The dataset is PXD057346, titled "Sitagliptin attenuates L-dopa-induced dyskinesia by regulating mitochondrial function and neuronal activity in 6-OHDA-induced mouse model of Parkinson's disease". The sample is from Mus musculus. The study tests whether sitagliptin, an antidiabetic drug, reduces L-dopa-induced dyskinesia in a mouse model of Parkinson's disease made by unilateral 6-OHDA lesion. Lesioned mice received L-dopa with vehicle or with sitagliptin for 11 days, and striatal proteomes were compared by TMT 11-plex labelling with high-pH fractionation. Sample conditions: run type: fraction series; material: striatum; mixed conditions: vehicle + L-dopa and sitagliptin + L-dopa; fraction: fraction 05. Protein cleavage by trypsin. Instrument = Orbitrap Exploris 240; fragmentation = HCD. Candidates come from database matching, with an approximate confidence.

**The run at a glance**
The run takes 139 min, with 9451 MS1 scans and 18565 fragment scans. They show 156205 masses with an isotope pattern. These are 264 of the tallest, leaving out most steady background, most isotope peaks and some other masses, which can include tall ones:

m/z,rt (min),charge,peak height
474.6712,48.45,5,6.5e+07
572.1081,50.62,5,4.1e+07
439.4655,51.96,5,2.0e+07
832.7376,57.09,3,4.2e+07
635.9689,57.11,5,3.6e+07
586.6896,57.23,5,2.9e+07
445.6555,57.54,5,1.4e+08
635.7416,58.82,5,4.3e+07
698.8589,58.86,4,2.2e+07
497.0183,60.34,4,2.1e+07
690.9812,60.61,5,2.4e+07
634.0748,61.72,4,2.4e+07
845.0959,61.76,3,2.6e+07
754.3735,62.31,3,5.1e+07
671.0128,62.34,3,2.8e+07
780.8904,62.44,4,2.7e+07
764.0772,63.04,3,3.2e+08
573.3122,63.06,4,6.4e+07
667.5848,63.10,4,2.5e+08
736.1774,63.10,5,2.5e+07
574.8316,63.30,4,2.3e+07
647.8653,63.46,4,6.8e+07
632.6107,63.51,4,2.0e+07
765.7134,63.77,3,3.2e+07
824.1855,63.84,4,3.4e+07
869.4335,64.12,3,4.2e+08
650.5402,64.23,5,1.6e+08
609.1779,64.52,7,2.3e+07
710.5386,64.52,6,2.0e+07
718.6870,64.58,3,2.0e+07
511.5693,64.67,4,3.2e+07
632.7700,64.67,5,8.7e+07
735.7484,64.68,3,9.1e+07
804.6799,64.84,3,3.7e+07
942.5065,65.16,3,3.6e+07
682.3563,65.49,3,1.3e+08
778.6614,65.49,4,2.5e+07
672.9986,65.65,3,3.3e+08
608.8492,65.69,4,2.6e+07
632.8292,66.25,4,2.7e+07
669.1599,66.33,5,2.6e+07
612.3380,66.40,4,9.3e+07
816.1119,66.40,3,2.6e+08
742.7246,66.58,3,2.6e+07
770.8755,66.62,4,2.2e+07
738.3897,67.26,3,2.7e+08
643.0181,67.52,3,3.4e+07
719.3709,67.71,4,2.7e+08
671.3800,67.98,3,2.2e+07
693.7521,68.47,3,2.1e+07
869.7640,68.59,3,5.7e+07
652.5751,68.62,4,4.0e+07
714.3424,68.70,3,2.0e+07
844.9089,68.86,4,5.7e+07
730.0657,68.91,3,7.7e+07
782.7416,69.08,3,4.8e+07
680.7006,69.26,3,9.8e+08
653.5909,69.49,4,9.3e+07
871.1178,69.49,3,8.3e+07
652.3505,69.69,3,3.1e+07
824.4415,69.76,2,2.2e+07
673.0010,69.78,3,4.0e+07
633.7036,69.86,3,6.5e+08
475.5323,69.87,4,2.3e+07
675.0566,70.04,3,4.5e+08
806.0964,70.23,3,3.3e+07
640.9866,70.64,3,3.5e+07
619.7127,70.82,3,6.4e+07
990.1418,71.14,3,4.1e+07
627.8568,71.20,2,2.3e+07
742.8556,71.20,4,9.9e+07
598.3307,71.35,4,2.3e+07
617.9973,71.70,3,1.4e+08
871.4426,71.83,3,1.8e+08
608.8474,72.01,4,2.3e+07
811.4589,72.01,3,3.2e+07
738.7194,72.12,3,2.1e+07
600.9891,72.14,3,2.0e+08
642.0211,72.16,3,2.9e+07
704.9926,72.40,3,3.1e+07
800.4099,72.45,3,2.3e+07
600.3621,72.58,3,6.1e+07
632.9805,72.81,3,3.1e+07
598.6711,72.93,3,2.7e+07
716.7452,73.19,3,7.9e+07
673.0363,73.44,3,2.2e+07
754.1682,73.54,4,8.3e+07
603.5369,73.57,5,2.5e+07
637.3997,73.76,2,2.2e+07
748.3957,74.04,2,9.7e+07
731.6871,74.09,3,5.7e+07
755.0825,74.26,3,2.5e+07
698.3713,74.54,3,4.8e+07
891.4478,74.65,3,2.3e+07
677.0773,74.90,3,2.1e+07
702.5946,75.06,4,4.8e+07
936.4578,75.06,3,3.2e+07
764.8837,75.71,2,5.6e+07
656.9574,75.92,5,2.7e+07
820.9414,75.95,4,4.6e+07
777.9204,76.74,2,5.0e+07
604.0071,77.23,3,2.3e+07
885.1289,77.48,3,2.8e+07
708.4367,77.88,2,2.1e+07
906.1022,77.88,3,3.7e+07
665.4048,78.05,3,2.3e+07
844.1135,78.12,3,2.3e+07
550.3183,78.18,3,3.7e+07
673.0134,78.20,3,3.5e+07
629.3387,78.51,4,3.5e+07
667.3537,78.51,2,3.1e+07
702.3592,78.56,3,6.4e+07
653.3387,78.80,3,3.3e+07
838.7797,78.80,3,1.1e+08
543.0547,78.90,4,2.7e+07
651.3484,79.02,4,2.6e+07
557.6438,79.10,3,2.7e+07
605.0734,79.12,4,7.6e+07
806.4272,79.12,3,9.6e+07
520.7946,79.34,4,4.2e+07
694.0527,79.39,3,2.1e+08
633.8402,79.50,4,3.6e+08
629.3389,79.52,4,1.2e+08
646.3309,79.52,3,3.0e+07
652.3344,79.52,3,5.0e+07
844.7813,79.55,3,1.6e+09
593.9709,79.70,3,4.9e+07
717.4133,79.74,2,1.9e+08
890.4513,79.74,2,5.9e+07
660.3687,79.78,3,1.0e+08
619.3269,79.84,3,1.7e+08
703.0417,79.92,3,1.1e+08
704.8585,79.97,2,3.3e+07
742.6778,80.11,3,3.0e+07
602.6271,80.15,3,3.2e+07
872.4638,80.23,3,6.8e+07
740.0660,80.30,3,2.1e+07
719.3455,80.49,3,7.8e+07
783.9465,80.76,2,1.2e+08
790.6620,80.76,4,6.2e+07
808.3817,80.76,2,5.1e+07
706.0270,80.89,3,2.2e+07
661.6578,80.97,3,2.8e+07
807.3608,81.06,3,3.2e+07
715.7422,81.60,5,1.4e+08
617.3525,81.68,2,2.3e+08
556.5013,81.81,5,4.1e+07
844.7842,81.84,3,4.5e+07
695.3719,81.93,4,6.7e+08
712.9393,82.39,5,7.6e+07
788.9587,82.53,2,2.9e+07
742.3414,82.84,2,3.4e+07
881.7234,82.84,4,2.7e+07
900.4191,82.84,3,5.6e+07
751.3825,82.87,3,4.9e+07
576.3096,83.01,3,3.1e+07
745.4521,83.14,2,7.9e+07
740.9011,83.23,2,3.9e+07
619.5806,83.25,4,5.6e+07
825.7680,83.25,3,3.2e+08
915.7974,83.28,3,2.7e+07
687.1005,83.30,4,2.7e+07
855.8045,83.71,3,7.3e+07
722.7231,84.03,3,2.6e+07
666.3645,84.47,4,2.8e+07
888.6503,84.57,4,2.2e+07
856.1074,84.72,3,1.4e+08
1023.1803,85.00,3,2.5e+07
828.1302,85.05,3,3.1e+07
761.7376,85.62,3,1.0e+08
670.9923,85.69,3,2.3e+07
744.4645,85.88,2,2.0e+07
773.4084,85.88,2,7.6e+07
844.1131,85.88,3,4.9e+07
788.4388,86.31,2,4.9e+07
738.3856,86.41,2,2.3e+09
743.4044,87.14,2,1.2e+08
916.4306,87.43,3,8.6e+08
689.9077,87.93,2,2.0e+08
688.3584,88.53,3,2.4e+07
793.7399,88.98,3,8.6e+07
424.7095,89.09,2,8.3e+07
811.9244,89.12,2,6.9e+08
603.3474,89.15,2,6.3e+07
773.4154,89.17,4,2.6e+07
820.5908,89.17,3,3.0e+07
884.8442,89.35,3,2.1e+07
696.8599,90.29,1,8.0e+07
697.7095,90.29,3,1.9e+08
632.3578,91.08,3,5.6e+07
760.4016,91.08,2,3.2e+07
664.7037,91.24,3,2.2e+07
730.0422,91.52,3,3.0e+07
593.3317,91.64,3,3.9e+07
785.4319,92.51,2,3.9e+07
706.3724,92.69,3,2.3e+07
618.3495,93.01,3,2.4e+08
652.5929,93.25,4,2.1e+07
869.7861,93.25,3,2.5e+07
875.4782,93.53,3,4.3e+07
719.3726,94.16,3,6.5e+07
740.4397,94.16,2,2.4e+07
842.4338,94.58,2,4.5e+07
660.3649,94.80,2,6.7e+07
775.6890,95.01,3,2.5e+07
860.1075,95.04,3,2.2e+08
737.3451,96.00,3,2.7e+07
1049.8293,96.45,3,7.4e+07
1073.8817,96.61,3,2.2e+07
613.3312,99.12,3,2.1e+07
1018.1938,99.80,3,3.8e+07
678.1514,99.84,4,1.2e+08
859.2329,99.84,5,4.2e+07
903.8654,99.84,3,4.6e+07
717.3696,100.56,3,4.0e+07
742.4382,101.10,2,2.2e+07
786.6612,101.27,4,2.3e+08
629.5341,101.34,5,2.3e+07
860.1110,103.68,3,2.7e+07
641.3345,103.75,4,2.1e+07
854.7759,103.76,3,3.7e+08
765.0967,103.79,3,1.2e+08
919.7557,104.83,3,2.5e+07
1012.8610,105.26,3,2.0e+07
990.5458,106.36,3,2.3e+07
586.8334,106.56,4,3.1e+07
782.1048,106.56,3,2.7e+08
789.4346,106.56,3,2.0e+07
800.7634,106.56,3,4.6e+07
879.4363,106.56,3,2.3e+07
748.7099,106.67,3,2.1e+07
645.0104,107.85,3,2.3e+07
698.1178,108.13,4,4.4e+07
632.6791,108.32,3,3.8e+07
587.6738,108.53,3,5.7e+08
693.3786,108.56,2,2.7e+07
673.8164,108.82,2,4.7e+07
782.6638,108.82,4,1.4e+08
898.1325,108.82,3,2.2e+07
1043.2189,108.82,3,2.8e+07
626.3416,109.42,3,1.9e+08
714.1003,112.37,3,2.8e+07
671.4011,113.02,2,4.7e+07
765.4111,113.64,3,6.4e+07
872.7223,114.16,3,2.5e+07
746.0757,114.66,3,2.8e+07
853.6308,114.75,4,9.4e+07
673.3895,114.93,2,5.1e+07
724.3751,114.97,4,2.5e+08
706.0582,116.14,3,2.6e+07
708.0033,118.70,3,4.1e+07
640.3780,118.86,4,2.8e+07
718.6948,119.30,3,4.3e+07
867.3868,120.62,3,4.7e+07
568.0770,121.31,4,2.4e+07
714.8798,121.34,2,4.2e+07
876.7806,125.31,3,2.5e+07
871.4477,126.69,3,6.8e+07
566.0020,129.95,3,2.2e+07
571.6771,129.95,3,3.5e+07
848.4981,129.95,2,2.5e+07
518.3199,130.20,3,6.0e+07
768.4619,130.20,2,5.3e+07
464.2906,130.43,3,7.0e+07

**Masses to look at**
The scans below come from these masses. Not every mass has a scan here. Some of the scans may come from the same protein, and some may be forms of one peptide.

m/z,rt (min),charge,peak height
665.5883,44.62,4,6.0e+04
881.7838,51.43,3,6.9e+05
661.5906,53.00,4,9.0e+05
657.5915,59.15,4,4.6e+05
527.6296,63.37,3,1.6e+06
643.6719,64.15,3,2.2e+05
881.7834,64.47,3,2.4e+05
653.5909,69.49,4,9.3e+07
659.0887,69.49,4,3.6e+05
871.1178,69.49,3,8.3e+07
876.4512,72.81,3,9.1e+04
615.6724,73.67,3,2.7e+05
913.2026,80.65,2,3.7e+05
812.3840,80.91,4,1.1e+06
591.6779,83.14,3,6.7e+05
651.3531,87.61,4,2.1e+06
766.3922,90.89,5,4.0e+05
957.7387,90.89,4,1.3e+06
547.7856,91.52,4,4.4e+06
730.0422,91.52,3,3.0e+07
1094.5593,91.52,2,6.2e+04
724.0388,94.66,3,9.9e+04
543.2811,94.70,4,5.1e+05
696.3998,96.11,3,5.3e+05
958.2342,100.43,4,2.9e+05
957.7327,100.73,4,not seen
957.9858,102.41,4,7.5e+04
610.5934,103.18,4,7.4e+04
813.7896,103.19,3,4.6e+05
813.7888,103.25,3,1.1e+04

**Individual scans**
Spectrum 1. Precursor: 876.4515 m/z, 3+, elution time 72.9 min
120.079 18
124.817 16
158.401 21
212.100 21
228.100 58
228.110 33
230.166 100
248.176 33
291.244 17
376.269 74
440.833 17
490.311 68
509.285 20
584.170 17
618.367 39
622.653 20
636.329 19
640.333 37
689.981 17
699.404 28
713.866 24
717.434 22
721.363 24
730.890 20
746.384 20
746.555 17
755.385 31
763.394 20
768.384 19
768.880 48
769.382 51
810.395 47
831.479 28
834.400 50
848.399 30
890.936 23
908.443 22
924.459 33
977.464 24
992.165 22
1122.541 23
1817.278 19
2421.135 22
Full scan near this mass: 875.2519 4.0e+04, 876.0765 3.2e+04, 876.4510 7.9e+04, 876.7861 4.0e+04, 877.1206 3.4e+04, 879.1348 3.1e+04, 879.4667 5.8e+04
Fragment matches:
230.166 → intact tag
376.269 → y1
490.311 → y2
769.382 → b9^2 M+1
768.880 → b9^2
618.367 → y3
640.333 → b7^2
831.479 → y5
717.434 → y4
Sequences that fit:
- (tmt)-MSMK(tmt)EVDEQM(ox)LNVQNK(tmt) (prob. 90%)
Source protein: Tubulin beta-4B chain (Tubb4b, P68372) (or a close relative)

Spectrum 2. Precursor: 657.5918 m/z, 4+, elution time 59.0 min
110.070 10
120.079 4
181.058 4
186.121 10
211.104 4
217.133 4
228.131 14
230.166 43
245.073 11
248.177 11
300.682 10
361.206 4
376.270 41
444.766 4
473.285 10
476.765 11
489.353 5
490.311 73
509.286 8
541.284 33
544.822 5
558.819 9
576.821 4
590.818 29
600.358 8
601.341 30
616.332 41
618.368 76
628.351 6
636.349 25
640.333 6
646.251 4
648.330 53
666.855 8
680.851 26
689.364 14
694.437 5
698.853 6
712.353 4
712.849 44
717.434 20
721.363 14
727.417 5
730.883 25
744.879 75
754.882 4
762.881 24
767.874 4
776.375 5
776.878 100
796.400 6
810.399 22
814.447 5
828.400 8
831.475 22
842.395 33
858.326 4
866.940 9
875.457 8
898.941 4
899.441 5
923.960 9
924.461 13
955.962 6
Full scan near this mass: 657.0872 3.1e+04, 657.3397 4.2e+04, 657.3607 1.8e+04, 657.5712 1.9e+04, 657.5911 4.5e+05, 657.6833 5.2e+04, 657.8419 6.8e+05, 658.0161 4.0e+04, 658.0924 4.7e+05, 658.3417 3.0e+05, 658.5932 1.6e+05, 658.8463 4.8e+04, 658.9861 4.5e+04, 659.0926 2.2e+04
The same neutral mass as scan 1, in a different charge state, but 14 min earlier. A modification may sit on another residue here, which would move the fragments between the two sites. The peaks in common include scan 1's y1, y2, y3, y4 and y5.
Fragment matches:
776.878 → b9^2
618.368 → y3
490.311 → y2
648.330 → b7^2
712.849 → b8^2
230.166 → intact tag
376.270 → y1
842.395 → b10^2
541.284 → b5^2
601.341 → y3-17
590.818 → b6^2
831.475 → y5
717.434 → y4
721.363 → internal SM(ox)K(tmt)E
228.131 → internal LN
476.765 → b4^2
245.073 → internal DE
473.285 → y2-17
600.358 → y3-18
666.855 → y9^2
955.962 → b12^2
814.447 → y5-17
899.441 → b11^2 M+1
767.874 → b9-18^2
361.206 → b1
898.941 → b11^2
Sequences that fit:
- (tmt)-MSM(ox)K(tmt)EVDEQMLNVQNK(tmt) (prob. 70%)
- (tmt)-M(ox)SMK(tmt)EVDEQMLNVQNK(tmt) (prob. 25%)
Positional isomers that this scan does not fully resolve.
Source protein: Tubulin beta-4B chain (Tubb4b, P68372) (or a close relative)

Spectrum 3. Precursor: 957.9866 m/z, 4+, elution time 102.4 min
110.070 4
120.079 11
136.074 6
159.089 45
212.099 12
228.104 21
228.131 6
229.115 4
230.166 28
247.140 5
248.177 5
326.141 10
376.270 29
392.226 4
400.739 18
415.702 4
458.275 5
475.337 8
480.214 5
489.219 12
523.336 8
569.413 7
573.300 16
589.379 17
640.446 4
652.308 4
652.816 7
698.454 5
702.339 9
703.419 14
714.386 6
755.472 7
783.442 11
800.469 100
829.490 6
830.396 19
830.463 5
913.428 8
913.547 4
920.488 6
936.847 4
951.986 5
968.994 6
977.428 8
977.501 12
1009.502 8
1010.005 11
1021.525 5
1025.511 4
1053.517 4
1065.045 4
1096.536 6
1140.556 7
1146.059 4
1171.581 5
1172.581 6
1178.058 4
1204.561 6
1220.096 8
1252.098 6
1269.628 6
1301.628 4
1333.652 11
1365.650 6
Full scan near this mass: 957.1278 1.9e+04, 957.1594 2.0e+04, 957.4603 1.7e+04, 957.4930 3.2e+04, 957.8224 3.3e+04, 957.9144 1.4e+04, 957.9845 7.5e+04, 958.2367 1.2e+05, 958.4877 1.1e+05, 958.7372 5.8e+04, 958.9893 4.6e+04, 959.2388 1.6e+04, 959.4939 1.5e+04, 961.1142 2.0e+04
Fragment matches:
800.469 → y5
159.089 → Imm-W
376.270 → y1
230.166 → intact tag
830.396 → b5
400.739 → y5^2
589.379 → y3
573.300 → b3
703.419 → y4
212.099 → internal PN
783.442 → y5-17
120.079 → Imm-F
1010.005 → b13^2 M+1
326.141 → internal PNN
702.339 → b4
977.428 → b6
475.337 → y2
1009.502 → b13^2
913.428 → b6-64
1140.556 → b8-64
136.074 → Imm-Y
228.131 → internal LN
1096.536 → b15^2
1204.561 → b8
1365.650 → b19^2
458.275 → b2
951.986 → b12^2
247.140 → internal FV
1178.058 → b16^2
229.115 → internal VE
392.226 → y5-17^2
913.547 → y6
Sequences that fit:
- (tmt)-EVDEQM(ox)LNVQNK(tmt)N(deam)SSYFVEWIPNNVK(tmt) (prob. 80%)
- (tmt)-EVDEQM(ox)LNVQN(deam)K(tmt)NSSYFVEWIPNNVK(tmt) (prob. 10%)
Positional isomers that this scan does not fully resolve.
Source protein: Tubulin beta-4B chain (Tubb4b, P68372) (or a close relative)

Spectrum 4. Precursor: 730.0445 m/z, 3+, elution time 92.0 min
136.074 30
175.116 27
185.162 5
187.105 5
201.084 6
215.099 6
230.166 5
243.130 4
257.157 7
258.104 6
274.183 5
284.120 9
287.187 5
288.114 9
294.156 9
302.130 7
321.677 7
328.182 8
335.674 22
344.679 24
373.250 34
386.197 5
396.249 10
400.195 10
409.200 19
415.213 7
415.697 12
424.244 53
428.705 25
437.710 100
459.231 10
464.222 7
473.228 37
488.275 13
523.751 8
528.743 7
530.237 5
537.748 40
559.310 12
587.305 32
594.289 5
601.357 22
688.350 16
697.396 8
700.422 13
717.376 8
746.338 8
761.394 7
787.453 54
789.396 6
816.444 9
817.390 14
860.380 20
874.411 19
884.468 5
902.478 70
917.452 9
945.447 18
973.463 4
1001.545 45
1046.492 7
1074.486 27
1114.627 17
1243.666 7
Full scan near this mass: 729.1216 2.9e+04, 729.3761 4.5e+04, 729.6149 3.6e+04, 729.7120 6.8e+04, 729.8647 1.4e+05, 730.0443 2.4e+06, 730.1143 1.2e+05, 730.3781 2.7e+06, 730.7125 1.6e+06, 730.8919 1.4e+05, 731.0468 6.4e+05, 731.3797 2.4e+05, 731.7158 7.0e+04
Fragment matches:
437.710 → b6^2
902.478 → y8
787.453 → y7
424.244 → b2
1001.545 → y9
537.748 → b8^2
473.228 → b7^2
373.250 → y3
587.305 → b3
136.074 → Imm-Y
175.116 → y1
1074.486 → b8
428.705 → b6-18^2
344.679 → b4^2
335.674 → b4-18^2
601.357 → y5
874.411 → b6
409.200 → b5^2
945.447 → b7
1114.627 → y10
688.350 → b4
817.390 → b5
488.275 → y4
700.422 → y6
559.310 → a3
400.195 → b5-18^2
396.249 → a2
917.452 → a7
294.156 → b3^2
284.120 → internal VDS-18
288.114 → internal TEG
328.182 → internal LVD
302.130 → internal VDS
1243.666 → y11
415.213 → internal LVDS
1046.492 → a8
528.743 → b8-18^2
257.157 → y2-17
464.222 → b7-18^2
201.084 → internal AE
258.104 → internal EGA
215.099 → internal VD
789.396 → a5
187.105 → internal SV
287.187 → b1
884.468 → y8-18
274.183 → y2
230.166 → intact tag
594.289 → b9^2
243.130 → internal EL
Sequences that fit:
- (tmt)-GHYTEGAELVDSVLDVVR (prob. 99%)
Source protein: Tubulin beta-4B chain (Tubb4b, P68372) (or a close relative)

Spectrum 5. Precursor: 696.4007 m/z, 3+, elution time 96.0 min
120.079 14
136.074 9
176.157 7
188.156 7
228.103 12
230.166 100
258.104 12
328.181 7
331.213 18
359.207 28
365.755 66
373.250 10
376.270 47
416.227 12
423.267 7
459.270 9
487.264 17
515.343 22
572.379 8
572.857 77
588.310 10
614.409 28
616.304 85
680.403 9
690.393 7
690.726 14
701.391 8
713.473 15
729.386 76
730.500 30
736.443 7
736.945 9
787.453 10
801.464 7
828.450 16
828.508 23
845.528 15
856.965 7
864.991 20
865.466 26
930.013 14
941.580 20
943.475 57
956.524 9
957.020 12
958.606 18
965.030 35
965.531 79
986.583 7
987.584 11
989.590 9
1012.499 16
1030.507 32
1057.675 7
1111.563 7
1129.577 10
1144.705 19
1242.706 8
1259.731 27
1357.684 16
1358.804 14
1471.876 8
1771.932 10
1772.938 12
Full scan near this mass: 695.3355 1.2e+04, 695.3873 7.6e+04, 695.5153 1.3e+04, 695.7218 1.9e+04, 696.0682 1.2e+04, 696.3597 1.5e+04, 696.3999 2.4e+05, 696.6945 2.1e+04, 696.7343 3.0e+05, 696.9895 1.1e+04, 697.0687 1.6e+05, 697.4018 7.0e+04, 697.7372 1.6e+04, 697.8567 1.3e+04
Fragment matches:
230.166 → intact tag
616.304 → b4
572.857 → y8^2
729.386 → b5
365.755 → y4^2
943.475 → b7
376.270 → y1
1030.507 → b8
730.500 → y4
614.409 → y3-17
359.207 → b1
1259.731 → y9
828.508 → y5-17
515.343 → y2-17
864.991 → y14^2
941.580 → y6-17
1144.705 → y8
958.606 → y6
331.213 → a1
487.264 → b3
828.450 → b6
1012.499 → b8-18
1357.684 → b11
845.528 → y5
713.473 → y4-17
1358.804 → y10
690.726 → precursor-17^3
258.104 → internal GAE
416.227 → b2
588.310 → a4
1129.577 → b9
736.945 → y11^2 M+1
459.270 → a3
1242.706 → y9-17
1471.876 → y11
701.391 → a5
328.181 → internal LVD
1057.675 → y7
1111.563 → b9-18
736.443 → y11^2
690.393 → precursor-18^3
423.267 → y5^2
Sequences that fit:
- (tmt)-EGAELVDSVLDVVRK(tmt) (prob. 99%)
Source protein: Tubulin beta-4B chain (Tubb4b, P68372) (or a close relative)

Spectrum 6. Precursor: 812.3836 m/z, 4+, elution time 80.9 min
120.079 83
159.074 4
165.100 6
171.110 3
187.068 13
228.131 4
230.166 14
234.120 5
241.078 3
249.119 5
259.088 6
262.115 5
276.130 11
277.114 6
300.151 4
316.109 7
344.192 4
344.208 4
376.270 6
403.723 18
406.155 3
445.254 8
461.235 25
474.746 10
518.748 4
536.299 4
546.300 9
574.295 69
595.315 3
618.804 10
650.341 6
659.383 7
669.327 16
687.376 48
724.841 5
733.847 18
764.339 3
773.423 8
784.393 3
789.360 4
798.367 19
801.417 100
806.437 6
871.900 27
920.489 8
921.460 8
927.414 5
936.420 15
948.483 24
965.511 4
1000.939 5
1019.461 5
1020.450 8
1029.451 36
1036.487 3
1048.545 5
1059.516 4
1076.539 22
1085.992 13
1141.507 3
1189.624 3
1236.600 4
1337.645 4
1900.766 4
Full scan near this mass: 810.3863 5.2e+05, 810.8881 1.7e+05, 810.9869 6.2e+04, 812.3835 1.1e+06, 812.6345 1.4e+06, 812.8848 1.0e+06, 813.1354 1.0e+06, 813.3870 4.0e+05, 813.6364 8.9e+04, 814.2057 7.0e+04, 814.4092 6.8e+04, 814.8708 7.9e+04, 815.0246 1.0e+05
Fragment matches:
801.417 → b5
120.079 → Imm-F
574.295 → b3
687.376 → b4
1029.451 → y15^2
871.900 → y12^2
461.235 → y5^2
948.483 → b6
1076.539 → b7
798.367 → y11^2
403.723 → y4^2
733.847 → y10^2
669.327 → y9^2
936.420 → y13^2
230.166 → intact tag
187.068 → internal GE
1085.992 → y16^2
276.130 → internal FQ
618.804 → y8^2
546.300 → a3
445.254 → b2
920.489 → a6
921.460 → y5
1020.450 → y15-18^2
773.423 → a5
316.109 → internal GEE
659.383 → a4
650.341 → y3
259.088 → internal EE
806.437 → y4
277.114 → internal EF
376.270 → y1
234.120 → internal NF-28
262.115 → internal NF
724.841 → y10-18^2
1019.461 → y6-17
927.414 → y13-18^2
249.119 → internal EF-28
1048.545 → a7
1000.939 → y14^2
789.360 → y11-18^2
518.748 → y6^2
536.299 → y2
344.208 → b1
1337.645 → y9
159.074 → internal GE-28
228.131 → internal IN
1236.600 → y8
1059.516 → b7-17
300.151 → internal LGE
171.110 → internal LG
1141.507 → y17-17^2
1189.624 → b8
1036.487 → y6
784.393 → b5-17
406.155 → internal EEF
241.078 → internal EE-18
Sequences that fit:
- (tmt)-NTEINFQLGEEFEETSIDDRNC(cam)K(tmt) (prob. 99%)
Source protein: Fatty acid-binding protein, brain (Fabp7, P51880)

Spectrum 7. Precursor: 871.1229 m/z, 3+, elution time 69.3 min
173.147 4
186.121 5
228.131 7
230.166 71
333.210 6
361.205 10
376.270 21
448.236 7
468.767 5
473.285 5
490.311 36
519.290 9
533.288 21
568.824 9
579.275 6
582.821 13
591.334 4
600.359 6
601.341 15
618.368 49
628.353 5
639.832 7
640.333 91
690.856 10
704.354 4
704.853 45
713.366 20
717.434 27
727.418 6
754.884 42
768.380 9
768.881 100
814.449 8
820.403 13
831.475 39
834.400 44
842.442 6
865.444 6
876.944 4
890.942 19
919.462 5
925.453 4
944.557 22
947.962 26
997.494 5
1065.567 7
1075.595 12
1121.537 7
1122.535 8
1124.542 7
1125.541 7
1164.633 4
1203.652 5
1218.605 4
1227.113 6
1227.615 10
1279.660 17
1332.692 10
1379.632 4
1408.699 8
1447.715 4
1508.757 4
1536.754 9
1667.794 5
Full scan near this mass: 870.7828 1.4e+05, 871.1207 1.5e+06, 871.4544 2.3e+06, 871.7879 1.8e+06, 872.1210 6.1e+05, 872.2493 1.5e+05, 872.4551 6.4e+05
Relative to scan 1, the neutral mass is about 15.99 Da lighter. Recurring here: that scan's b7^2, b9^2, y1, y2, y3, y4 and y5.
Fragment matches:
768.881 → b9^2
640.333 → b7^2
230.166 → intact tag
618.368 → y3
704.853 → b8^2
834.400 → b10^2
831.475 → y5
490.311 → y2
717.434 → y4
947.962 → b12^2
944.557 → y6
533.288 → b5^2
376.270 → y1
890.942 → b11^2
1279.660 → b7
601.341 → y3-17
582.821 → b6^2
1075.595 → y7
1332.692 → y9
361.205 → b1
1536.754 → b9
814.449 → y5-17
1408.699 → b8
448.236 → b2
1065.567 → b5
228.131 → internal LN
333.210 → a1
865.444 → precursor-17^3
579.275 → b3
600.359 → y3-18
1203.652 → y8
997.494 → b13^2
468.767 → b4^2
1667.794 → b10
473.285 → y2-17
1447.715 → y10
1508.757 → a9
1164.633 → b6
Sequences that fit:
- (tmt)-MSMK(tmt)EVDEQMLNVQNK(tmt) (prob. 99%)
Source protein: Tubulin beta-4B chain (Tubb4b, P68372) (or a close relative)

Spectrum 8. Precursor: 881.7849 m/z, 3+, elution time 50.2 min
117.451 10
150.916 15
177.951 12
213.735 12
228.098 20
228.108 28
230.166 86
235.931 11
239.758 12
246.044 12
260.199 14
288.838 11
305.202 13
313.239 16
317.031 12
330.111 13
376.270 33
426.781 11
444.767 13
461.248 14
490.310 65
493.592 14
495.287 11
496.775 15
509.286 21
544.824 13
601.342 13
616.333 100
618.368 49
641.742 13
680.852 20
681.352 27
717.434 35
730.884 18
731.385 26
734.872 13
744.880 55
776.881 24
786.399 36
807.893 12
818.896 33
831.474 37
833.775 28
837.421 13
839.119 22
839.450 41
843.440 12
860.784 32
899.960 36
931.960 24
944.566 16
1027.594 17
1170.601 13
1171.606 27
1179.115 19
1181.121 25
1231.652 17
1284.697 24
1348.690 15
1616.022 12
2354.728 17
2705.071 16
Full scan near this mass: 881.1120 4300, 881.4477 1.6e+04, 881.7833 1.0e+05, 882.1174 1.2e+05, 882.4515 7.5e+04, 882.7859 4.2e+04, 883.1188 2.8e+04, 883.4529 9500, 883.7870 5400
Relative to scan 1, the neutral mass is about 16.00 Da heavier. Recurring here: scan 1's y1, y2, y3, y4 and y5. Moved by the same mass, divided by the ion's charge: that scan's b9^2 to 776.881.
Fragment matches:
230.166 → intact tag
490.310 → y2
618.368 → y3
831.474 → y5
717.434 → y4
376.270 → y1
1284.697 → y9-64
776.881 → b9^2
1231.652 → b7-64
1027.594 → y7-64
944.566 → y6
1348.690 → y9
601.342 → y3-17
Sequences that fit:
- (tmt)-M(ox)SMK(tmt)EVDEQM(ox)LNVQNK(tmt) (prob. 75%)
- (tmt)-MSM(ox)K(tmt)EVDEQM(ox)LNVQNK(tmt) (prob. 25%)
Positional isomers that this scan does not fully resolve.
Source protein: Tubulin beta-4B chain (Tubb4b, P68372) (or a close relative)

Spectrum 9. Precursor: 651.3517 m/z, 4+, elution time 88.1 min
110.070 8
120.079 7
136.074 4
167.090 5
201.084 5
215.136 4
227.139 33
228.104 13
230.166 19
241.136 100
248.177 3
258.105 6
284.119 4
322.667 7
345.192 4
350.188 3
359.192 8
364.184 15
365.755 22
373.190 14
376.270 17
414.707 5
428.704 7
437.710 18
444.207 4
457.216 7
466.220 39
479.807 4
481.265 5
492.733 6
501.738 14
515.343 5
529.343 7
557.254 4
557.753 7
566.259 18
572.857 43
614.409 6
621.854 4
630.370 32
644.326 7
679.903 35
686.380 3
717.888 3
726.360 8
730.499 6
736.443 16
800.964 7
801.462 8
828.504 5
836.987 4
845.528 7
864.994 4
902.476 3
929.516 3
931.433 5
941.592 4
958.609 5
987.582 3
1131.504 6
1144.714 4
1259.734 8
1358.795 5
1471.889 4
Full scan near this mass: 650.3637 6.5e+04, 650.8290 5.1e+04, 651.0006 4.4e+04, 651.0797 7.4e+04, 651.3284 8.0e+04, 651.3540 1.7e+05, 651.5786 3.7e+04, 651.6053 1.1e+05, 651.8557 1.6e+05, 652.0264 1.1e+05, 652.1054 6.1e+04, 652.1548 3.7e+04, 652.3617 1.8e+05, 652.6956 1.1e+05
Relative to scan 5, this peptide measures about 515.20 Da heavier. The peaks in common include scan 5's y6, y8, y8^2, y9, y10, y11, y11^2 and y14^2. Shifted by that mass: that scan's b2 to 931.433 (b6 here), b4 to 1131.504 (b8 here).
Fragment matches:
241.136 → b2^2
572.857 → y8^2
466.220 → b6^2
679.903 → y10^2
630.370 → y9^2
365.755 → y4^2
230.166 → intact tag
566.259 → b8^2
437.710 → b5^2
376.270 → y1
736.443 → y11^2
364.184 → b4-18^2
373.190 → b4^2
501.738 → b7^2
801.462 → y12^2 M+1
1259.734 → y9
110.070 → Imm-H
800.964 → y12^2
457.216 → b6-18^2
428.704 → b5-18^2
644.326 → b3
322.667 → b3^2
529.343 → y7^2
845.528 → y5
730.499 → y4
492.733 → b7-18^2
614.409 → y3-17
1131.504 → b8
258.105 → internal EGA
958.609 → y6
201.084 → internal AE
481.265 → b2
515.343 → y2-17
1358.795 → y10
931.433 → b6
828.504 → y5-17
557.254 → b8-18^2
136.074 → Imm-Y
864.994 → y14^2
1144.714 → y8
479.807 → y6^2
941.592 → y6-17
1471.889 → y11
621.854 → y9-17^2
929.516 → y15^2
Sequences that fit:
- (tmt)-GH(cam)YTEGAELVDSVLDVVRK(tmt) (prob. 75%)
Source protein: Tubulin beta-4B chain (Tubb4b, P68372) (or a close relative), if the peptide is right

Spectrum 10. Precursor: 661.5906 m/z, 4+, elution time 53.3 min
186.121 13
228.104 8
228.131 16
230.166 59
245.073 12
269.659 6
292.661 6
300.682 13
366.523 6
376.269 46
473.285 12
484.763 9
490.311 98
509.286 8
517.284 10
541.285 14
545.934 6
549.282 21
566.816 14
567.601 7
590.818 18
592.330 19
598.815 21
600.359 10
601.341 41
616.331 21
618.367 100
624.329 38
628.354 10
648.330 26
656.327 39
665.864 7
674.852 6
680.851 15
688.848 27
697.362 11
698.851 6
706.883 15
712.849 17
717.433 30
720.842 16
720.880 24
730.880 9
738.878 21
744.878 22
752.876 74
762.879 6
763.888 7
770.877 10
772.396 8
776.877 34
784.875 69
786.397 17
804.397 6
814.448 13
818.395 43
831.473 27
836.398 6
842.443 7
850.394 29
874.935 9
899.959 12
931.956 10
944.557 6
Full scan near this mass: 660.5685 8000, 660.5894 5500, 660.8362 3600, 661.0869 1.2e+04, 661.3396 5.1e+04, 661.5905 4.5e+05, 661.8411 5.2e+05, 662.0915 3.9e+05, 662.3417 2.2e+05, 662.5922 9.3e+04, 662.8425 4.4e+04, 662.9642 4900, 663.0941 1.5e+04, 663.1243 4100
Compared with scan 1, the neutral mass is about 16.00 Da heavier. The peaks in common include scan 1's y1, y2, y3, y4 and y5.
Fragment matches:
618.367 → y3
490.311 → y2
784.875 → b9^2
230.166 → intact tag
376.269 → y1
601.341 → y3-17
656.327 → b7^2
717.433 → y4
850.394 → b10^2
831.473 → y5
549.282 → b5^2
598.815 → b6^2
720.842 → b8^2
228.131 → internal LN
814.448 → y5-17
473.285 → y2-17
245.073 → internal DE
600.359 → y3-18
484.763 → b4^2
944.557 → y6
Sequences that fit:
- (tmt)-M(ox)SM(ox)K(tmt)EVDEQMLNVQNK(tmt) (prob. 80%)
- (tmt)-M(ox)SMK(tmt)EVDEQM(ox)LNVQNK(tmt) (prob. 10%)
- (tmt)-MSM(ox)K(tmt)EVDEQM(ox)LNVQNK(tmt) (prob. 5%)
Positional isomers that this scan does not fully resolve.
Source protein: Tubulin beta-4B chain (Tubb4b, P68372) (or a close relative)

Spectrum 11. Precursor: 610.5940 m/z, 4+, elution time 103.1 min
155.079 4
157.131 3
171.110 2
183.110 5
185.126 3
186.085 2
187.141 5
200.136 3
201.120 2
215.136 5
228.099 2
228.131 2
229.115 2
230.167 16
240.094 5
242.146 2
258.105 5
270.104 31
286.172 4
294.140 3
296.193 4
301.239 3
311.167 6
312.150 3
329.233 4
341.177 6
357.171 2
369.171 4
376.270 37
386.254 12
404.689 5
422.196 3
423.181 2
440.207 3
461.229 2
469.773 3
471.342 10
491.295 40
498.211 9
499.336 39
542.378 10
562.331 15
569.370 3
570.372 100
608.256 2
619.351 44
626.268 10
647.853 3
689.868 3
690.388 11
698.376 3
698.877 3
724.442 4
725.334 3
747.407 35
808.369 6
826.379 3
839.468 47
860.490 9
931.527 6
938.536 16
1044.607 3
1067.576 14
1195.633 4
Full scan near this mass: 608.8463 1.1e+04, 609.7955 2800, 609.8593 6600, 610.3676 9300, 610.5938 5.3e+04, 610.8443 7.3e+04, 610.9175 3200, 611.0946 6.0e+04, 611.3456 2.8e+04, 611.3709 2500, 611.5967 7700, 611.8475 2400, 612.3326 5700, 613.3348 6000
Fragment matches:
570.372 → b4
839.468 → b7
619.351 → y4
491.295 → y2
499.336 → b3
376.270 → y1
747.407 → y6
270.104 → internal PGD
230.167 → intact tag
938.536 → b8
562.331 → y3
1067.576 → b9
386.254 → b2
690.388 → y5
471.342 → a3
542.378 → a4
626.268 → internal PGDVEQ
860.490 → y7
498.211 → internal PGDVE
931.527 → y8
215.136 → internal TL
240.094 → internal EQ-18
258.105 → internal EQ
183.110 → internal VT-18
187.141 → internal TL-28
369.171 → internal PGDV
286.172 → internal TLA
329.233 → b1
724.442 → b6
155.079 → internal PG
1195.633 → b10
157.131 → internal LA-28
200.136 → internal QV-28
301.239 → a1
1044.607 → y9
185.126 → internal LA
357.171 → internal VEQ
229.115 → internal VE
242.146 → internal GLA
201.120 → internal VT
228.131 → internal QV
171.110 → internal GL
186.085 → internal GAG
Sequences that fit:
- (tmt)-VGLAPGDVEQVTLALGAGADK(tmt) (prob. 99%)
Source protein: Potassium voltage-gated channel subfamily KQT member 3 (Kcnq3, Q8K3F6)

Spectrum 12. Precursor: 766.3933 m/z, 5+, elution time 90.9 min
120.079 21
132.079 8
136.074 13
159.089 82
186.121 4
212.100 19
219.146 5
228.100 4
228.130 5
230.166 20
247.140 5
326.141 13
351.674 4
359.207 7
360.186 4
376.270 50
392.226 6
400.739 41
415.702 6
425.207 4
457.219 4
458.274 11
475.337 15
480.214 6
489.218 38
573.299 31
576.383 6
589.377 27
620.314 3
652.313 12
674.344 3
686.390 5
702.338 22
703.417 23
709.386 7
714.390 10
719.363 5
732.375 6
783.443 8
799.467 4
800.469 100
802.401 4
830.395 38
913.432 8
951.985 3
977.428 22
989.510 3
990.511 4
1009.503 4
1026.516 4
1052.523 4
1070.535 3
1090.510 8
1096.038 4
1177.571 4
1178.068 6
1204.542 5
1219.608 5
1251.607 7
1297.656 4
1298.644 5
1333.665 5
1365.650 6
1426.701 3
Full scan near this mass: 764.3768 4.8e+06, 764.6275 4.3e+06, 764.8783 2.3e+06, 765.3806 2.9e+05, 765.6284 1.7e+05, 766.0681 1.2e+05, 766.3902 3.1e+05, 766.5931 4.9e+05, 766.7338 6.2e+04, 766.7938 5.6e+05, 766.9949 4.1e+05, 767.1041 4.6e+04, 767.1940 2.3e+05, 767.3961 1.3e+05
Fragment matches:
800.469 → y5
159.089 → Imm-W
376.270 → y1
400.739 → y5^2
830.395 → b5
573.299 → b3
589.377 → y3
703.417 → y4
702.338 → b4
977.428 → b6
120.079 → Imm-F
230.166 → intact tag
212.100 → internal PN
475.337 → y2
326.141 → internal PNN
136.074 → Imm-Y
458.274 → b2
1090.510 → b7
783.443 → y5-17
913.432 → b6-64
359.207 → b1
1178.068 → b16^2 M+1
392.226 → y5-17^2
686.390 → y4-17
219.146 → internal FV-28
1204.542 → b8
247.140 → internal FV
228.130 → internal LN
425.207 → internal PNNV
1096.038 → b15^2
802.401 → a5
1026.516 → b7-64
1177.571 → b16^2
1052.523 → b14^2
951.985 → b12^2
674.344 → a4
Sequences that fit:
- (tmt)-EVDEQM(ox)LNVQNK(tmt)NSSYFVEWIPNNVK(tmt) (prob. 99%)
Source protein: Tubulin beta-4B chain (Tubb4b, P68372) (or a close relative)

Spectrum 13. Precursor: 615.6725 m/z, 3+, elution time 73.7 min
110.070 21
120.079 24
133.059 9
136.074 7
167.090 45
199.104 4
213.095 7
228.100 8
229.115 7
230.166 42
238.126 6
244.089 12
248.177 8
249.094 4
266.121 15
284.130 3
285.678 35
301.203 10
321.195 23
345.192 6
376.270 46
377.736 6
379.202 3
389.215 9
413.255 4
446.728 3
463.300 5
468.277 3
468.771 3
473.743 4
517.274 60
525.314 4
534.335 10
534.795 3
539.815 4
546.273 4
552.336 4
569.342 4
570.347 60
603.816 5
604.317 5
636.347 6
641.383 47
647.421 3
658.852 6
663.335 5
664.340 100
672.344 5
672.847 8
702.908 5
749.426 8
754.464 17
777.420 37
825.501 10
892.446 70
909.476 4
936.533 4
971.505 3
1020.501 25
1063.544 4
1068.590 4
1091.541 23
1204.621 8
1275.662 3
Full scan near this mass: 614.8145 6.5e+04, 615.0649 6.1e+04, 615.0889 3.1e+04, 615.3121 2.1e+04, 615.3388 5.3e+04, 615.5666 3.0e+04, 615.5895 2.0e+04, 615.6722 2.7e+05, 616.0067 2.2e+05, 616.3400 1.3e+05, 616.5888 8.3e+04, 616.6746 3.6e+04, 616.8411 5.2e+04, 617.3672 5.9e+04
Fragment matches:
664.340 → b4
892.446 → b6
517.274 → b3
570.347 → y2
641.383 → y3
376.270 → y1
230.166 → intact tag
777.420 → b5
285.678 → y2^2
1020.501 → b7
120.079 → Imm-F
321.195 → y3^2
1091.541 → b8
110.070 → Imm-H
754.464 → y4
266.121 → internal AH(cam)
244.089 → internal DQ
301.203 → b1
825.501 → y5
1204.621 → b9
749.426 → a5
229.115 → internal ID
636.347 → a4
377.736 → y4^2
238.126 → internal AH(cam)-28
1063.544 → a8
413.255 → y5^2
1068.590 → y7
936.533 → y6-17
552.336 → y2-18
379.202 → internal LAH(cam)
534.795 → y7^2
1275.662 → b10
468.771 → y6-17^2
Sequences that fit:
- (tmt)-ATDFIDQALAH(cam)K(tmt) (prob. 90%)
Source protein: Dual specificity protein phosphatase 3 (Dusp3, Q9D7X3)

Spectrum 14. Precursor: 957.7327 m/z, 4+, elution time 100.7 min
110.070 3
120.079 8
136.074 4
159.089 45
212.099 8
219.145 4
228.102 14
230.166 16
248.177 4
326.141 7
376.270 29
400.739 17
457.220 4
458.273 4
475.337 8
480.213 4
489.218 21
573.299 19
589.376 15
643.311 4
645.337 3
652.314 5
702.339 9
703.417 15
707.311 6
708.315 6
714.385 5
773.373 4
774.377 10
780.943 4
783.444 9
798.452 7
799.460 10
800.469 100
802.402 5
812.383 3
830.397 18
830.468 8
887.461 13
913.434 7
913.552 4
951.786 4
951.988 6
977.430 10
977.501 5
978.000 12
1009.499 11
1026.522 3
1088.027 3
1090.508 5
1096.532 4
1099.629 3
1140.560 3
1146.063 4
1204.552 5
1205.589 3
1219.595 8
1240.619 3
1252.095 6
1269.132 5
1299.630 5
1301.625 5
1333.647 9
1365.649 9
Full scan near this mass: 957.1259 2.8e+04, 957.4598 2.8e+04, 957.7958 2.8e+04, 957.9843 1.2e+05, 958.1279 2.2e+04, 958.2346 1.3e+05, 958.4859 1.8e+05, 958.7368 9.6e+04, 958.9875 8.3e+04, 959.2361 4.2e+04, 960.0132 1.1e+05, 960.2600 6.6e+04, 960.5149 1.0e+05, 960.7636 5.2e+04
Same neutral mass as scan 12, in a different charge state, but 10 min later. The peaks in common include that scan's b8, b12^2, y1, y2, y3, y4, y5 and y5^2.
Fragment matches:
800.469 → y5
159.089 → Imm-W
376.270 → y1
573.299 → b3
830.397 → b5
400.739 → y5^2
230.166 → intact tag
589.376 → y3
703.417 → y4
977.430 → b6
783.444 → y5-17
702.339 → b4
212.099 → internal PN
475.337 → y2
120.079 → Imm-F
326.141 → internal PNN
913.434 → b6-64
951.988 → b12^2
1204.552 → b8
1090.508 → b7
802.402 → a5
136.074 → Imm-Y
913.552 → y6
458.273 → b2
812.383 → b5-18
1099.629 → y7
1140.560 → b8-64
Sequences that fit:
- (tmt)-EVDEQM(ox)LNVQNK(tmt)NSSYFVEWIPNNVK(tmt) (prob. 90%)
Source protein: Tubulin beta-4B chain (Tubb4b, P68372) (or a close relative)

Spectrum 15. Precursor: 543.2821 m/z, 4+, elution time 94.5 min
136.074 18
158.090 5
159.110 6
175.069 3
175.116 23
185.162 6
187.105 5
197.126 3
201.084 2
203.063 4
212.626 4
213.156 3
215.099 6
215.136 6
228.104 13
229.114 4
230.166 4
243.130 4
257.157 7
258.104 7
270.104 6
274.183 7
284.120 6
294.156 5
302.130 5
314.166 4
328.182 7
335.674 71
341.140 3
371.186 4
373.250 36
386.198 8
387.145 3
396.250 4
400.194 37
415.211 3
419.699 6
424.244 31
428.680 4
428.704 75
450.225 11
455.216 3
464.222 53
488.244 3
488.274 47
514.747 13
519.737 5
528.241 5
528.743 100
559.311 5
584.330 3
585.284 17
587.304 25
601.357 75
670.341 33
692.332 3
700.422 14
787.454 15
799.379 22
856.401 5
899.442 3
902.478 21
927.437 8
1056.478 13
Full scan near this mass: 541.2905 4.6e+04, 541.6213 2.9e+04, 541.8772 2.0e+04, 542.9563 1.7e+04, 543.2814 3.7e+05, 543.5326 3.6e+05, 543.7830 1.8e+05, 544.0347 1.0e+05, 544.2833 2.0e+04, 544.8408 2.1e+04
Against scan 4, the neutral mass is about 18.01 Da lighter. The peaks in common include scan 4's y1, y2, y3, y4, y5, y6, y7 and y8. Shifted by that mass, divided by the ion's charge: that scan's b4 to 670.341, b4^2 to 335.674, b5 to 799.379, b5^2 to 400.194, b6 to 856.401.
Fragment matches:
528.743 → b8^2
428.704 → b6^2
601.357 → y5
335.674 → b4^2
464.222 → b7^2
488.274 → y4
400.194 → b5^2
373.250 → y3
670.341 → b4
424.244 → b2
587.304 → b3
175.116 → y1
799.379 → b5
902.478 → y8
136.074 → Imm-Y
585.284 → b9^2
787.454 → y7
700.422 → y6
1056.478 → b8
927.437 → b7
328.182 → internal LVD
257.157 → y2-17
274.183 → y2
258.104 → internal EGA
159.110 → internal SV-28
284.120 → internal VDS-18
215.099 → internal VD
215.136 → internal EL-28
419.699 → b6-18^2
270.104 → internal T(-h2o)EG
185.162 → internal LV-28
856.401 → b6
559.311 → a3
158.090 → y1-17
187.105 → internal SV
302.130 → internal VDS
294.156 → b3^2
519.737 → b8-18^2
396.250 → a2
229.114 → internal LD
243.130 → internal EL
203.063 → internal DS
371.186 → internal GAEL
314.166 → internal AEL
230.166 → intact tag
212.626 → b2^2
584.330 → y5-17
455.216 → b7-18^2
387.145 → internal EGAE
175.069 → internal DS-28
213.156 → internal LV
341.140 → internal T(-h2o)EGA
415.211 → internal LVDS
899.442 → a7
692.332 → b11^2
201.084 → internal AE
Sequences that fit:
- (tmt)-GHYT(-h2o)EGAELVDSVLDVVR (prob. 85%)
Source protein: Tubulin beta-4B chain (Tubb4b, P68372) (or a close relative)

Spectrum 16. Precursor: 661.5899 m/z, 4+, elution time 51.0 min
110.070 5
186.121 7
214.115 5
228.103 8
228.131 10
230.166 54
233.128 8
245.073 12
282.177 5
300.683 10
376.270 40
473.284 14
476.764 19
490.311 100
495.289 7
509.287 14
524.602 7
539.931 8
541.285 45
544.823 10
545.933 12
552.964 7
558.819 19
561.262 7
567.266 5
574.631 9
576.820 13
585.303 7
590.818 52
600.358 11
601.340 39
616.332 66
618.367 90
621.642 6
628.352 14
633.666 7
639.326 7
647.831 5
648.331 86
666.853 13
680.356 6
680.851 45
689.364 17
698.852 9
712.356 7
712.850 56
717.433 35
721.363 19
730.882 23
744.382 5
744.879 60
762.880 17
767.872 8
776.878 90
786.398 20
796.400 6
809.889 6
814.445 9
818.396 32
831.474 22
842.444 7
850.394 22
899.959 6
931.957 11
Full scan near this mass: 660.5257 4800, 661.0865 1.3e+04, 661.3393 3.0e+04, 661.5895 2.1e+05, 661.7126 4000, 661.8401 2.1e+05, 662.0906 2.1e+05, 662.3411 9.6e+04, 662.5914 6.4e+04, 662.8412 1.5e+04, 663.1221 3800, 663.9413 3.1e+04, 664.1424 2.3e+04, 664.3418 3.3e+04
Compared with scan 1, this peptide measures about 16.00 Da heavier. Recurring here: scan 1's y1, y2, y3, y4 and y5. Moved by the same mass, divided by the ion's charge: that scan's b7^2 to 648.331, b9^2 to 776.878.
Fragment matches:
490.311 → y2
618.367 → y3
776.878 → b9^2
648.331 → b7^2
712.850 → b8^2
230.166 → intact tag
590.818 → b6^2
541.285 → b5^2
376.270 → y1
601.340 → y3-17
717.433 → y4
850.394 → b10^2
831.474 → y5
476.764 → b4^2
473.284 → y2-17
245.073 → internal DE
600.358 → y3-18
228.131 → internal LN
814.445 → y5-17
767.872 → b9-18^2
186.121 → internal NV-28
639.326 → b7-18^2
214.115 → internal NV
Sequences that fit:
- (tmt)-M(ox)SMK(tmt)EVDEQM(ox)LNVQNK(tmt) (prob. 75%)
- (tmt)-MSM(ox)K(tmt)EVDEQM(ox)LNVQNK(tmt) (prob. 25%)
Positional isomers that this scan does not fully resolve.
Source protein: Tubulin beta-4B chain (Tubb4b, P68372) (or a close relative)

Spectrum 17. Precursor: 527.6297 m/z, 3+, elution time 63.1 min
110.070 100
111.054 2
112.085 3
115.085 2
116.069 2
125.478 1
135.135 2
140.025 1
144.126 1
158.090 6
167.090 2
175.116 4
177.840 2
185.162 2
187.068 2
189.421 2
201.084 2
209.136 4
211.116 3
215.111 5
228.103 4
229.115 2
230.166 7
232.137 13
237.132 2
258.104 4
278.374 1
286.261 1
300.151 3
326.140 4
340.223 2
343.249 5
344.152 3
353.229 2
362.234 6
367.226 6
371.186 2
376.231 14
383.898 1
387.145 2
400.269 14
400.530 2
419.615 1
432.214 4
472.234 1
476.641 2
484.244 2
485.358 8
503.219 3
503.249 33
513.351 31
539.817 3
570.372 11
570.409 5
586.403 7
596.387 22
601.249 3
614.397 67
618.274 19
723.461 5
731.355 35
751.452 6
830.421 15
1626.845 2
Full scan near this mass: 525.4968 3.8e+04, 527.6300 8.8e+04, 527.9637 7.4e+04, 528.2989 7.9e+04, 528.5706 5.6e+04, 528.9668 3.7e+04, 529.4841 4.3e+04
Fragment matches:
110.070 → Imm-H
614.397 → b4
731.355 → y7
503.249 → y5
513.351 → b3
596.387 → b4-18
618.274 → y6
830.421 → y8
376.231 → b5^2
400.269 → b2
232.137 → y2
485.358 → a3
586.403 → a4
230.166 → intact tag
751.452 → b5
158.090 → y1-17
367.226 → b5-18^2
723.461 → a5
215.111 → y2-17
343.249 → b1
209.136 → internal HV-28
432.214 → y4
175.116 → y1
258.104 → internal N(deam)AA
344.152 → y3-17
300.151 → internal LN(deam)A
112.085 → Imm-R-17
601.249 → y6-17
539.817 → b8^2
387.145 → internal N(deam)AAE
229.115 → internal LN(deam)
187.068 → internal N(deam)A
484.244 → y9^2
201.084 → internal AE
371.186 → internal LN(deam)AA
237.132 → internal HV
Sequences that fit:
- (tmt)-LGITHVLN(deam)AAEGR (prob. 99%)
Source protein: Dual specificity protein phosphatase 3 (Dusp3, Q9D7X3)

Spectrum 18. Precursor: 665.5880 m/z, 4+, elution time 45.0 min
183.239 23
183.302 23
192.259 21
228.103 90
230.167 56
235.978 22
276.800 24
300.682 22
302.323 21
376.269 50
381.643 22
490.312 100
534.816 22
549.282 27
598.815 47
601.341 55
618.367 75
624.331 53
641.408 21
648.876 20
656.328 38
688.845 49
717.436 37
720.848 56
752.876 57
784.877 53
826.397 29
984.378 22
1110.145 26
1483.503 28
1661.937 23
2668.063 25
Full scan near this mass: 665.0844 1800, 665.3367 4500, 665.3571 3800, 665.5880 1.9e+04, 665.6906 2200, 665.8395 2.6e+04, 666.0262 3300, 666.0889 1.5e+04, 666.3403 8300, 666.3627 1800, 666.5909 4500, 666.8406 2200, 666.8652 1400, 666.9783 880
Fragment matches:
490.312 → y2
618.367 → y3
230.167 → intact tag
720.848 → b8^2
601.341 → y3-17
784.877 → b9^2
376.269 → y1
598.815 → b6^2
656.328 → b7^2
717.436 → y4
549.282 → b5^2
Sequences that fit:
- (tmt)-M(diox)SMK(tmt)EVDEQM(ox)LNVQNK(tmt) (prob. 45%)
- (tmt)-MSM(diox)K(tmt)EVDEQM(ox)LNVQNK(tmt) (prob. 40%)
Positional isomers that this scan does not fully resolve.
Source protein: Tubulin beta-4B chain (Tubb4b, P68372) (or a close relative)

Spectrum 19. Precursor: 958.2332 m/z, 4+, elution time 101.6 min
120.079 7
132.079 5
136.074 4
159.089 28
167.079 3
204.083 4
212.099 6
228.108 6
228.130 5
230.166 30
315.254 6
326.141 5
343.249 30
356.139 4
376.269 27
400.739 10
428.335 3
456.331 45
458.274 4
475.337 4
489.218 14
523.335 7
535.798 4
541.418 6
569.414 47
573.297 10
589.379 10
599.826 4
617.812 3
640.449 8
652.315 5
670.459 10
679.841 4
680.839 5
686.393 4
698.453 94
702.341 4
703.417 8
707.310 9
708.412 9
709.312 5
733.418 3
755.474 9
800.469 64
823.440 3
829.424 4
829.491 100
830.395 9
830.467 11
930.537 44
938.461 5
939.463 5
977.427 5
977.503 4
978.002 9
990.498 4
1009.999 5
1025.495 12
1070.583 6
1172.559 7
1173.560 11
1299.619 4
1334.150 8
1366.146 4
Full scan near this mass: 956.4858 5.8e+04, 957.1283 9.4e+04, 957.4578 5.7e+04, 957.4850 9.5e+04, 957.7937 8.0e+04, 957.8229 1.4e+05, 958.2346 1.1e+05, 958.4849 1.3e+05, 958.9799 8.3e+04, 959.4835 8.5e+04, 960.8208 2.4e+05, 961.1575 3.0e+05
Fragment matches:
800.469 → y5
230.166 → intact tag
159.089 → Imm-W
376.269 → y1
589.379 → y3
573.297 → b3
400.739 → y5^2
830.395 → b5
703.417 → y4
120.079 → Imm-F
326.141 → internal PNN
977.427 → b6
1009.999 → b13^2
475.337 → y2
136.074 → Imm-Y
702.341 → b4
458.274 → b2
1366.146 → b19^2
686.393 → y4-17
Sequences that fit:
- (tmt)-EVDEQM(ox)LNVQN(deam)K(tmt)N(deam)SSYFVEWIPNNVK(tmt) (prob. 45%)
- (tmt)-EVDEQM(ox)LNVQ(deam)NK(tmt)N(deam)SSYFVEWIPNNVK(tmt) (prob. 10%)
- (tmt)-EVDEQM(ox)LN(deam)VQNK(tmt)N(deam)SSYFVEWIPNNVK(tmt) (prob. 10%)
- (tmt)-EVDEQM(ox)LN(deam)VQN(deam)K(tmt)NSSYFVEWIPNNVK(tmt) (prob. 10%)
Positional isomers that this scan does not fully resolve.
Source protein: Tubulin beta-4B chain (Tubb4b, P68372) (or a close relative), if the peptide is right

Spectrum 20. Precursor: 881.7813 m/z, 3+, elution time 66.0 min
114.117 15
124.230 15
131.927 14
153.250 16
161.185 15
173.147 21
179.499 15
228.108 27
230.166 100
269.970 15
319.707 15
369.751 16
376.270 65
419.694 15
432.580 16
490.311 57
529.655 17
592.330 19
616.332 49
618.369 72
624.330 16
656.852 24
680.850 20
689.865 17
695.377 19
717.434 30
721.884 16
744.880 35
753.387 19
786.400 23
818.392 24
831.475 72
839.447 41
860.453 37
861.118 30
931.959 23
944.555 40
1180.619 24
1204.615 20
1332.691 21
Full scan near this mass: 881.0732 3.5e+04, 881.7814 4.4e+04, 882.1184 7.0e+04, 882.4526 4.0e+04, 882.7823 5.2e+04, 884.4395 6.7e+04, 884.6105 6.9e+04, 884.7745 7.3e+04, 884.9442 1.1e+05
Fragment matches:
230.166 → intact tag
618.369 → y3
831.475 → y5
376.270 → y1
490.311 → y2
944.555 → y6
860.453 → precursor-64^3
717.434 → y4
1332.691 → y9
Sequences that fit:
- (tmt)-M(ox)SM(ox)K(tmt)EVDEQMLNVQNK(tmt) (prob. 50%)
- (tmt)-M(ox)SMK(tmt)EVDEQM(ox)LNVQNK(tmt) (prob. 20%)
- (tmt)-MSM(ox)K(tmt)EVDEQM(ox)LNVQNK(tmt) (prob. 20%)
Positional isomers that this scan does not fully resolve.
Source protein: Tubulin beta-4B chain (Tubb4b, P68372) (or a close relative)

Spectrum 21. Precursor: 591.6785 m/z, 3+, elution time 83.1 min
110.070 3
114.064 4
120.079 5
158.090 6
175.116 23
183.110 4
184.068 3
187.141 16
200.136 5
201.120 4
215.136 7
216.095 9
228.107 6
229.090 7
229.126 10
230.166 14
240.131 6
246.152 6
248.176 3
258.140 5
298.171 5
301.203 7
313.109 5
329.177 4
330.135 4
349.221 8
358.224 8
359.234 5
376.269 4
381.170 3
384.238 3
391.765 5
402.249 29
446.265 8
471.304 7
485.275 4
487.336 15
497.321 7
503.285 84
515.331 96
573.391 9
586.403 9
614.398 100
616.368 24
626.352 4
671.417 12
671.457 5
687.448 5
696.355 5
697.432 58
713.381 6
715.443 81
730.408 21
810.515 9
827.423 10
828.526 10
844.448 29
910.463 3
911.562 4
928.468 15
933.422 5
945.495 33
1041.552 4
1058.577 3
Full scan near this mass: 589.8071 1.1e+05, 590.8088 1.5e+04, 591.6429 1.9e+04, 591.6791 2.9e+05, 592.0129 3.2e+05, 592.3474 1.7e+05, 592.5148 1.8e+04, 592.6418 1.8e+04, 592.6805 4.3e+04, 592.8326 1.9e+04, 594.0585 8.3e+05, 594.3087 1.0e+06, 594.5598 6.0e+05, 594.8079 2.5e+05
Fragment matches:
614.398 → b4
515.331 → b3
503.285 → y5
715.443 → b5
697.432 → b5-18
945.495 → y9
402.249 → b2
844.448 → y8
616.368 → y6
175.116 → y1
730.408 → y7
187.141 → internal TL-28
487.336 → a3
928.468 → y9-17
230.166 → intact tag
229.126 → y2-17
828.526 → b6
827.423 → y8-17
216.095 → internal TN
586.403 → a4
810.515 → b6-18
446.265 → y4
229.090 → internal NN
301.203 → b1
215.136 → internal TL
497.321 → b3-18
240.131 → internal IGS-18
246.152 → y2
158.090 → y1-17
713.381 → y7-17
687.448 → a5
258.140 → internal IGS
359.234 → y3
330.135 → internal TNN
329.177 → internal ITN
201.120 → internal VT
911.562 → b7-18
485.275 → y5-18
183.110 → internal VT-18
1041.552 → y10-17
1058.577 → y10
384.238 → b2-18
Sequences that fit:
- (tmt)-ATLVTITNNIGSIAR (prob. 99%)
Source protein: Pantothenate kinase 1 (Pank1, Q8K4K6)

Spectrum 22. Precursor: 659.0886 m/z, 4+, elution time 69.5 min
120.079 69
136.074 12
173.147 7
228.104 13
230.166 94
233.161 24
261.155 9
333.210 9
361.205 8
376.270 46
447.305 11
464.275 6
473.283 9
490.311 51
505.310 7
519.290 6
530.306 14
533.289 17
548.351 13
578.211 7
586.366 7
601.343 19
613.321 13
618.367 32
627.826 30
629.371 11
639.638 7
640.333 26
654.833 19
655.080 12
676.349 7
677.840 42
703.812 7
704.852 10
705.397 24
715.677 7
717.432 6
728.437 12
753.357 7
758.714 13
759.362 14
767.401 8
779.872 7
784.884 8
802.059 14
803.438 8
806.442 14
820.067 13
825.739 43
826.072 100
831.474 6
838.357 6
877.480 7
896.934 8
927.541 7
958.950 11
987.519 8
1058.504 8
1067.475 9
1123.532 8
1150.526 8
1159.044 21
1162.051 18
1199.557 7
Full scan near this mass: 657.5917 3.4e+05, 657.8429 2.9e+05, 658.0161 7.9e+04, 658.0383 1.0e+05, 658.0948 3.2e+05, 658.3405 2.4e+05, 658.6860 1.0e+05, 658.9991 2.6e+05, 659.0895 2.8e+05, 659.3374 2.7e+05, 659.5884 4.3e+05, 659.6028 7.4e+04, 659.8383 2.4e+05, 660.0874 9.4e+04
Fragment matches: nothing assigned
Sequences that fit: no peptide assigned

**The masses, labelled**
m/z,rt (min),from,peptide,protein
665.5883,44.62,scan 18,(tmt)-M(diox)SMK(tmt)EVDEQM(ox)LNVQNK(tmt) (site uncertain),Tubb4b (or a close relative)
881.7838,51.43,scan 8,(tmt)-M(ox)SMK(tmt)EVDEQM(ox)LNVQNK(tmt) (site uncertain),Tubb4b (or a close relative)
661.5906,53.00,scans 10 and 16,(tmt)-M(ox)SM(ox)K(tmt)EVDEQMLNVQNK(tmt) (site uncertain),Tubb4b (or a close relative)
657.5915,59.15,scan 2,(tmt)-MSM(ox)K(tmt)EVDEQMLNVQNK(tmt) (site uncertain),Tubb4b (or a close relative)
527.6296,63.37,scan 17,(tmt)-LGITHVLN(deam)AAEGR,Dusp3
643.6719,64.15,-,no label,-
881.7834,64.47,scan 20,(tmt)-M(ox)SM(ox)K(tmt)EVDEQMLNVQNK(tmt) (site uncertain),Tubb4b (or a close relative)
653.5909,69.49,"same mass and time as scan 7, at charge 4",(tmt)-MSMK(tmt)EVDEQMLNVQNK(tmt),Tubb4b (or a close relative)
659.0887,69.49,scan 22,no label,-
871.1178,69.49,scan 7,(tmt)-MSMK(tmt)EVDEQMLNVQNK(tmt),Tubb4b (or a close relative)
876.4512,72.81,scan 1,(tmt)-MSMK(tmt)EVDEQM(ox)LNVQNK(tmt),Tubb4b (or a close relative)
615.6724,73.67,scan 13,(tmt)-ATDFIDQALAH(cam)K(tmt),Dusp3
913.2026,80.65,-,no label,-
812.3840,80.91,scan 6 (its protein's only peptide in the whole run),(tmt)-NTEINFQLGEEFEETSIDDRNC(cam)K(tmt),Fabp7 (rests on one peptide)
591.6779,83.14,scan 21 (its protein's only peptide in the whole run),(tmt)-ATLVTITNNIGSIAR,Pank1 (rests on one peptide)
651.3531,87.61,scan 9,(tmt)-GH(cam)YTEGAELVDSVLDVVRK(tmt) (uncertain),"Tubb4b (or a close relative), if the peptide is right"
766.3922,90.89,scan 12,(tmt)-EVDEQM(ox)LNVQNK(tmt)NSSYFVEWIPNNVK(tmt),Tubb4b (or a close relative)
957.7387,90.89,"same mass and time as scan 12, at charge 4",(tmt)-EVDEQM(ox)LNVQNK(tmt)NSSYFVEWIPNNVK(tmt),Tubb4b (or a close relative)
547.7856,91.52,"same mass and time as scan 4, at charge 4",(tmt)-GHYTEGAELVDSVLDVVR,Tubb4b (or a close relative)
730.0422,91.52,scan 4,(tmt)-GHYTEGAELVDSVLDVVR,Tubb4b (or a close relative)
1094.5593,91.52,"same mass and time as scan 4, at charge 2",(tmt)-GHYTEGAELVDSVLDVVR,Tubb4b (or a close relative)
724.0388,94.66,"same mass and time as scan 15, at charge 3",(tmt)-GHYT(-h2o)EGAELVDSVLDVVR,Tubb4b (or a close relative)
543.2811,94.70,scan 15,(tmt)-GHYT(-h2o)EGAELVDSVLDVVR,Tubb4b (or a close relative)
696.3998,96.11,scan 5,(tmt)-EGAELVDSVLDVVRK(tmt),Tubb4b (or a close relative)
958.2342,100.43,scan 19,(tmt)-EVDEQM(ox)LNVQN(deam)K(tmt)N(deam)SSYFVEWIPNNVK(tmt) (only a guess),"Tubb4b (or a close relative), if the peptide is right"
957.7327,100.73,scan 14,(tmt)-EVDEQM(ox)LNVQNK(tmt)NSSYFVEWIPNNVK(tmt),Tubb4b (or a close relative)
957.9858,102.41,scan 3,(tmt)-EVDEQM(ox)LNVQNK(tmt)N(deam)SSYFVEWIPNNVK(tmt) (site uncertain),Tubb4b (or a close relative)
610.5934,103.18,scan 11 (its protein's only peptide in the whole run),(tmt)-VGLAPGDVEQVTLALGAGADK(tmt),Kcnq3 (rests on one peptide)
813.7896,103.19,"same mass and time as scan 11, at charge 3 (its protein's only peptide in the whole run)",(tmt)-VGLAPGDVEQVTLALGAGADK(tmt),Kcnq3 (rests on one peptide)
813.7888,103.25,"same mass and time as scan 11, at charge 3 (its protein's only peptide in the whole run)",(tmt)-VGLAPGDVEQVTLALGAGADK(tmt),Kcnq3 (rests on one peptide)

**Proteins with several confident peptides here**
- Scans 1, 2, 3, 4, 5, 7, 8, 10, 12, 14, 15, 16, 18 and 20: 4 peptides of Tubulin beta-4B chain (Tubb4b, P68372). These scans cover residues 104-122 and 321-350 of its 445 residues. Each could also come from a close relative. Scans 9 and 19 may belong here too.
- Scans 13 and 17: 2 peptides of Dual specificity protein phosphatase 3 (Dusp3, Q9D7X3). These scans cover residues 54-66 and 105-116 of its 185 residues.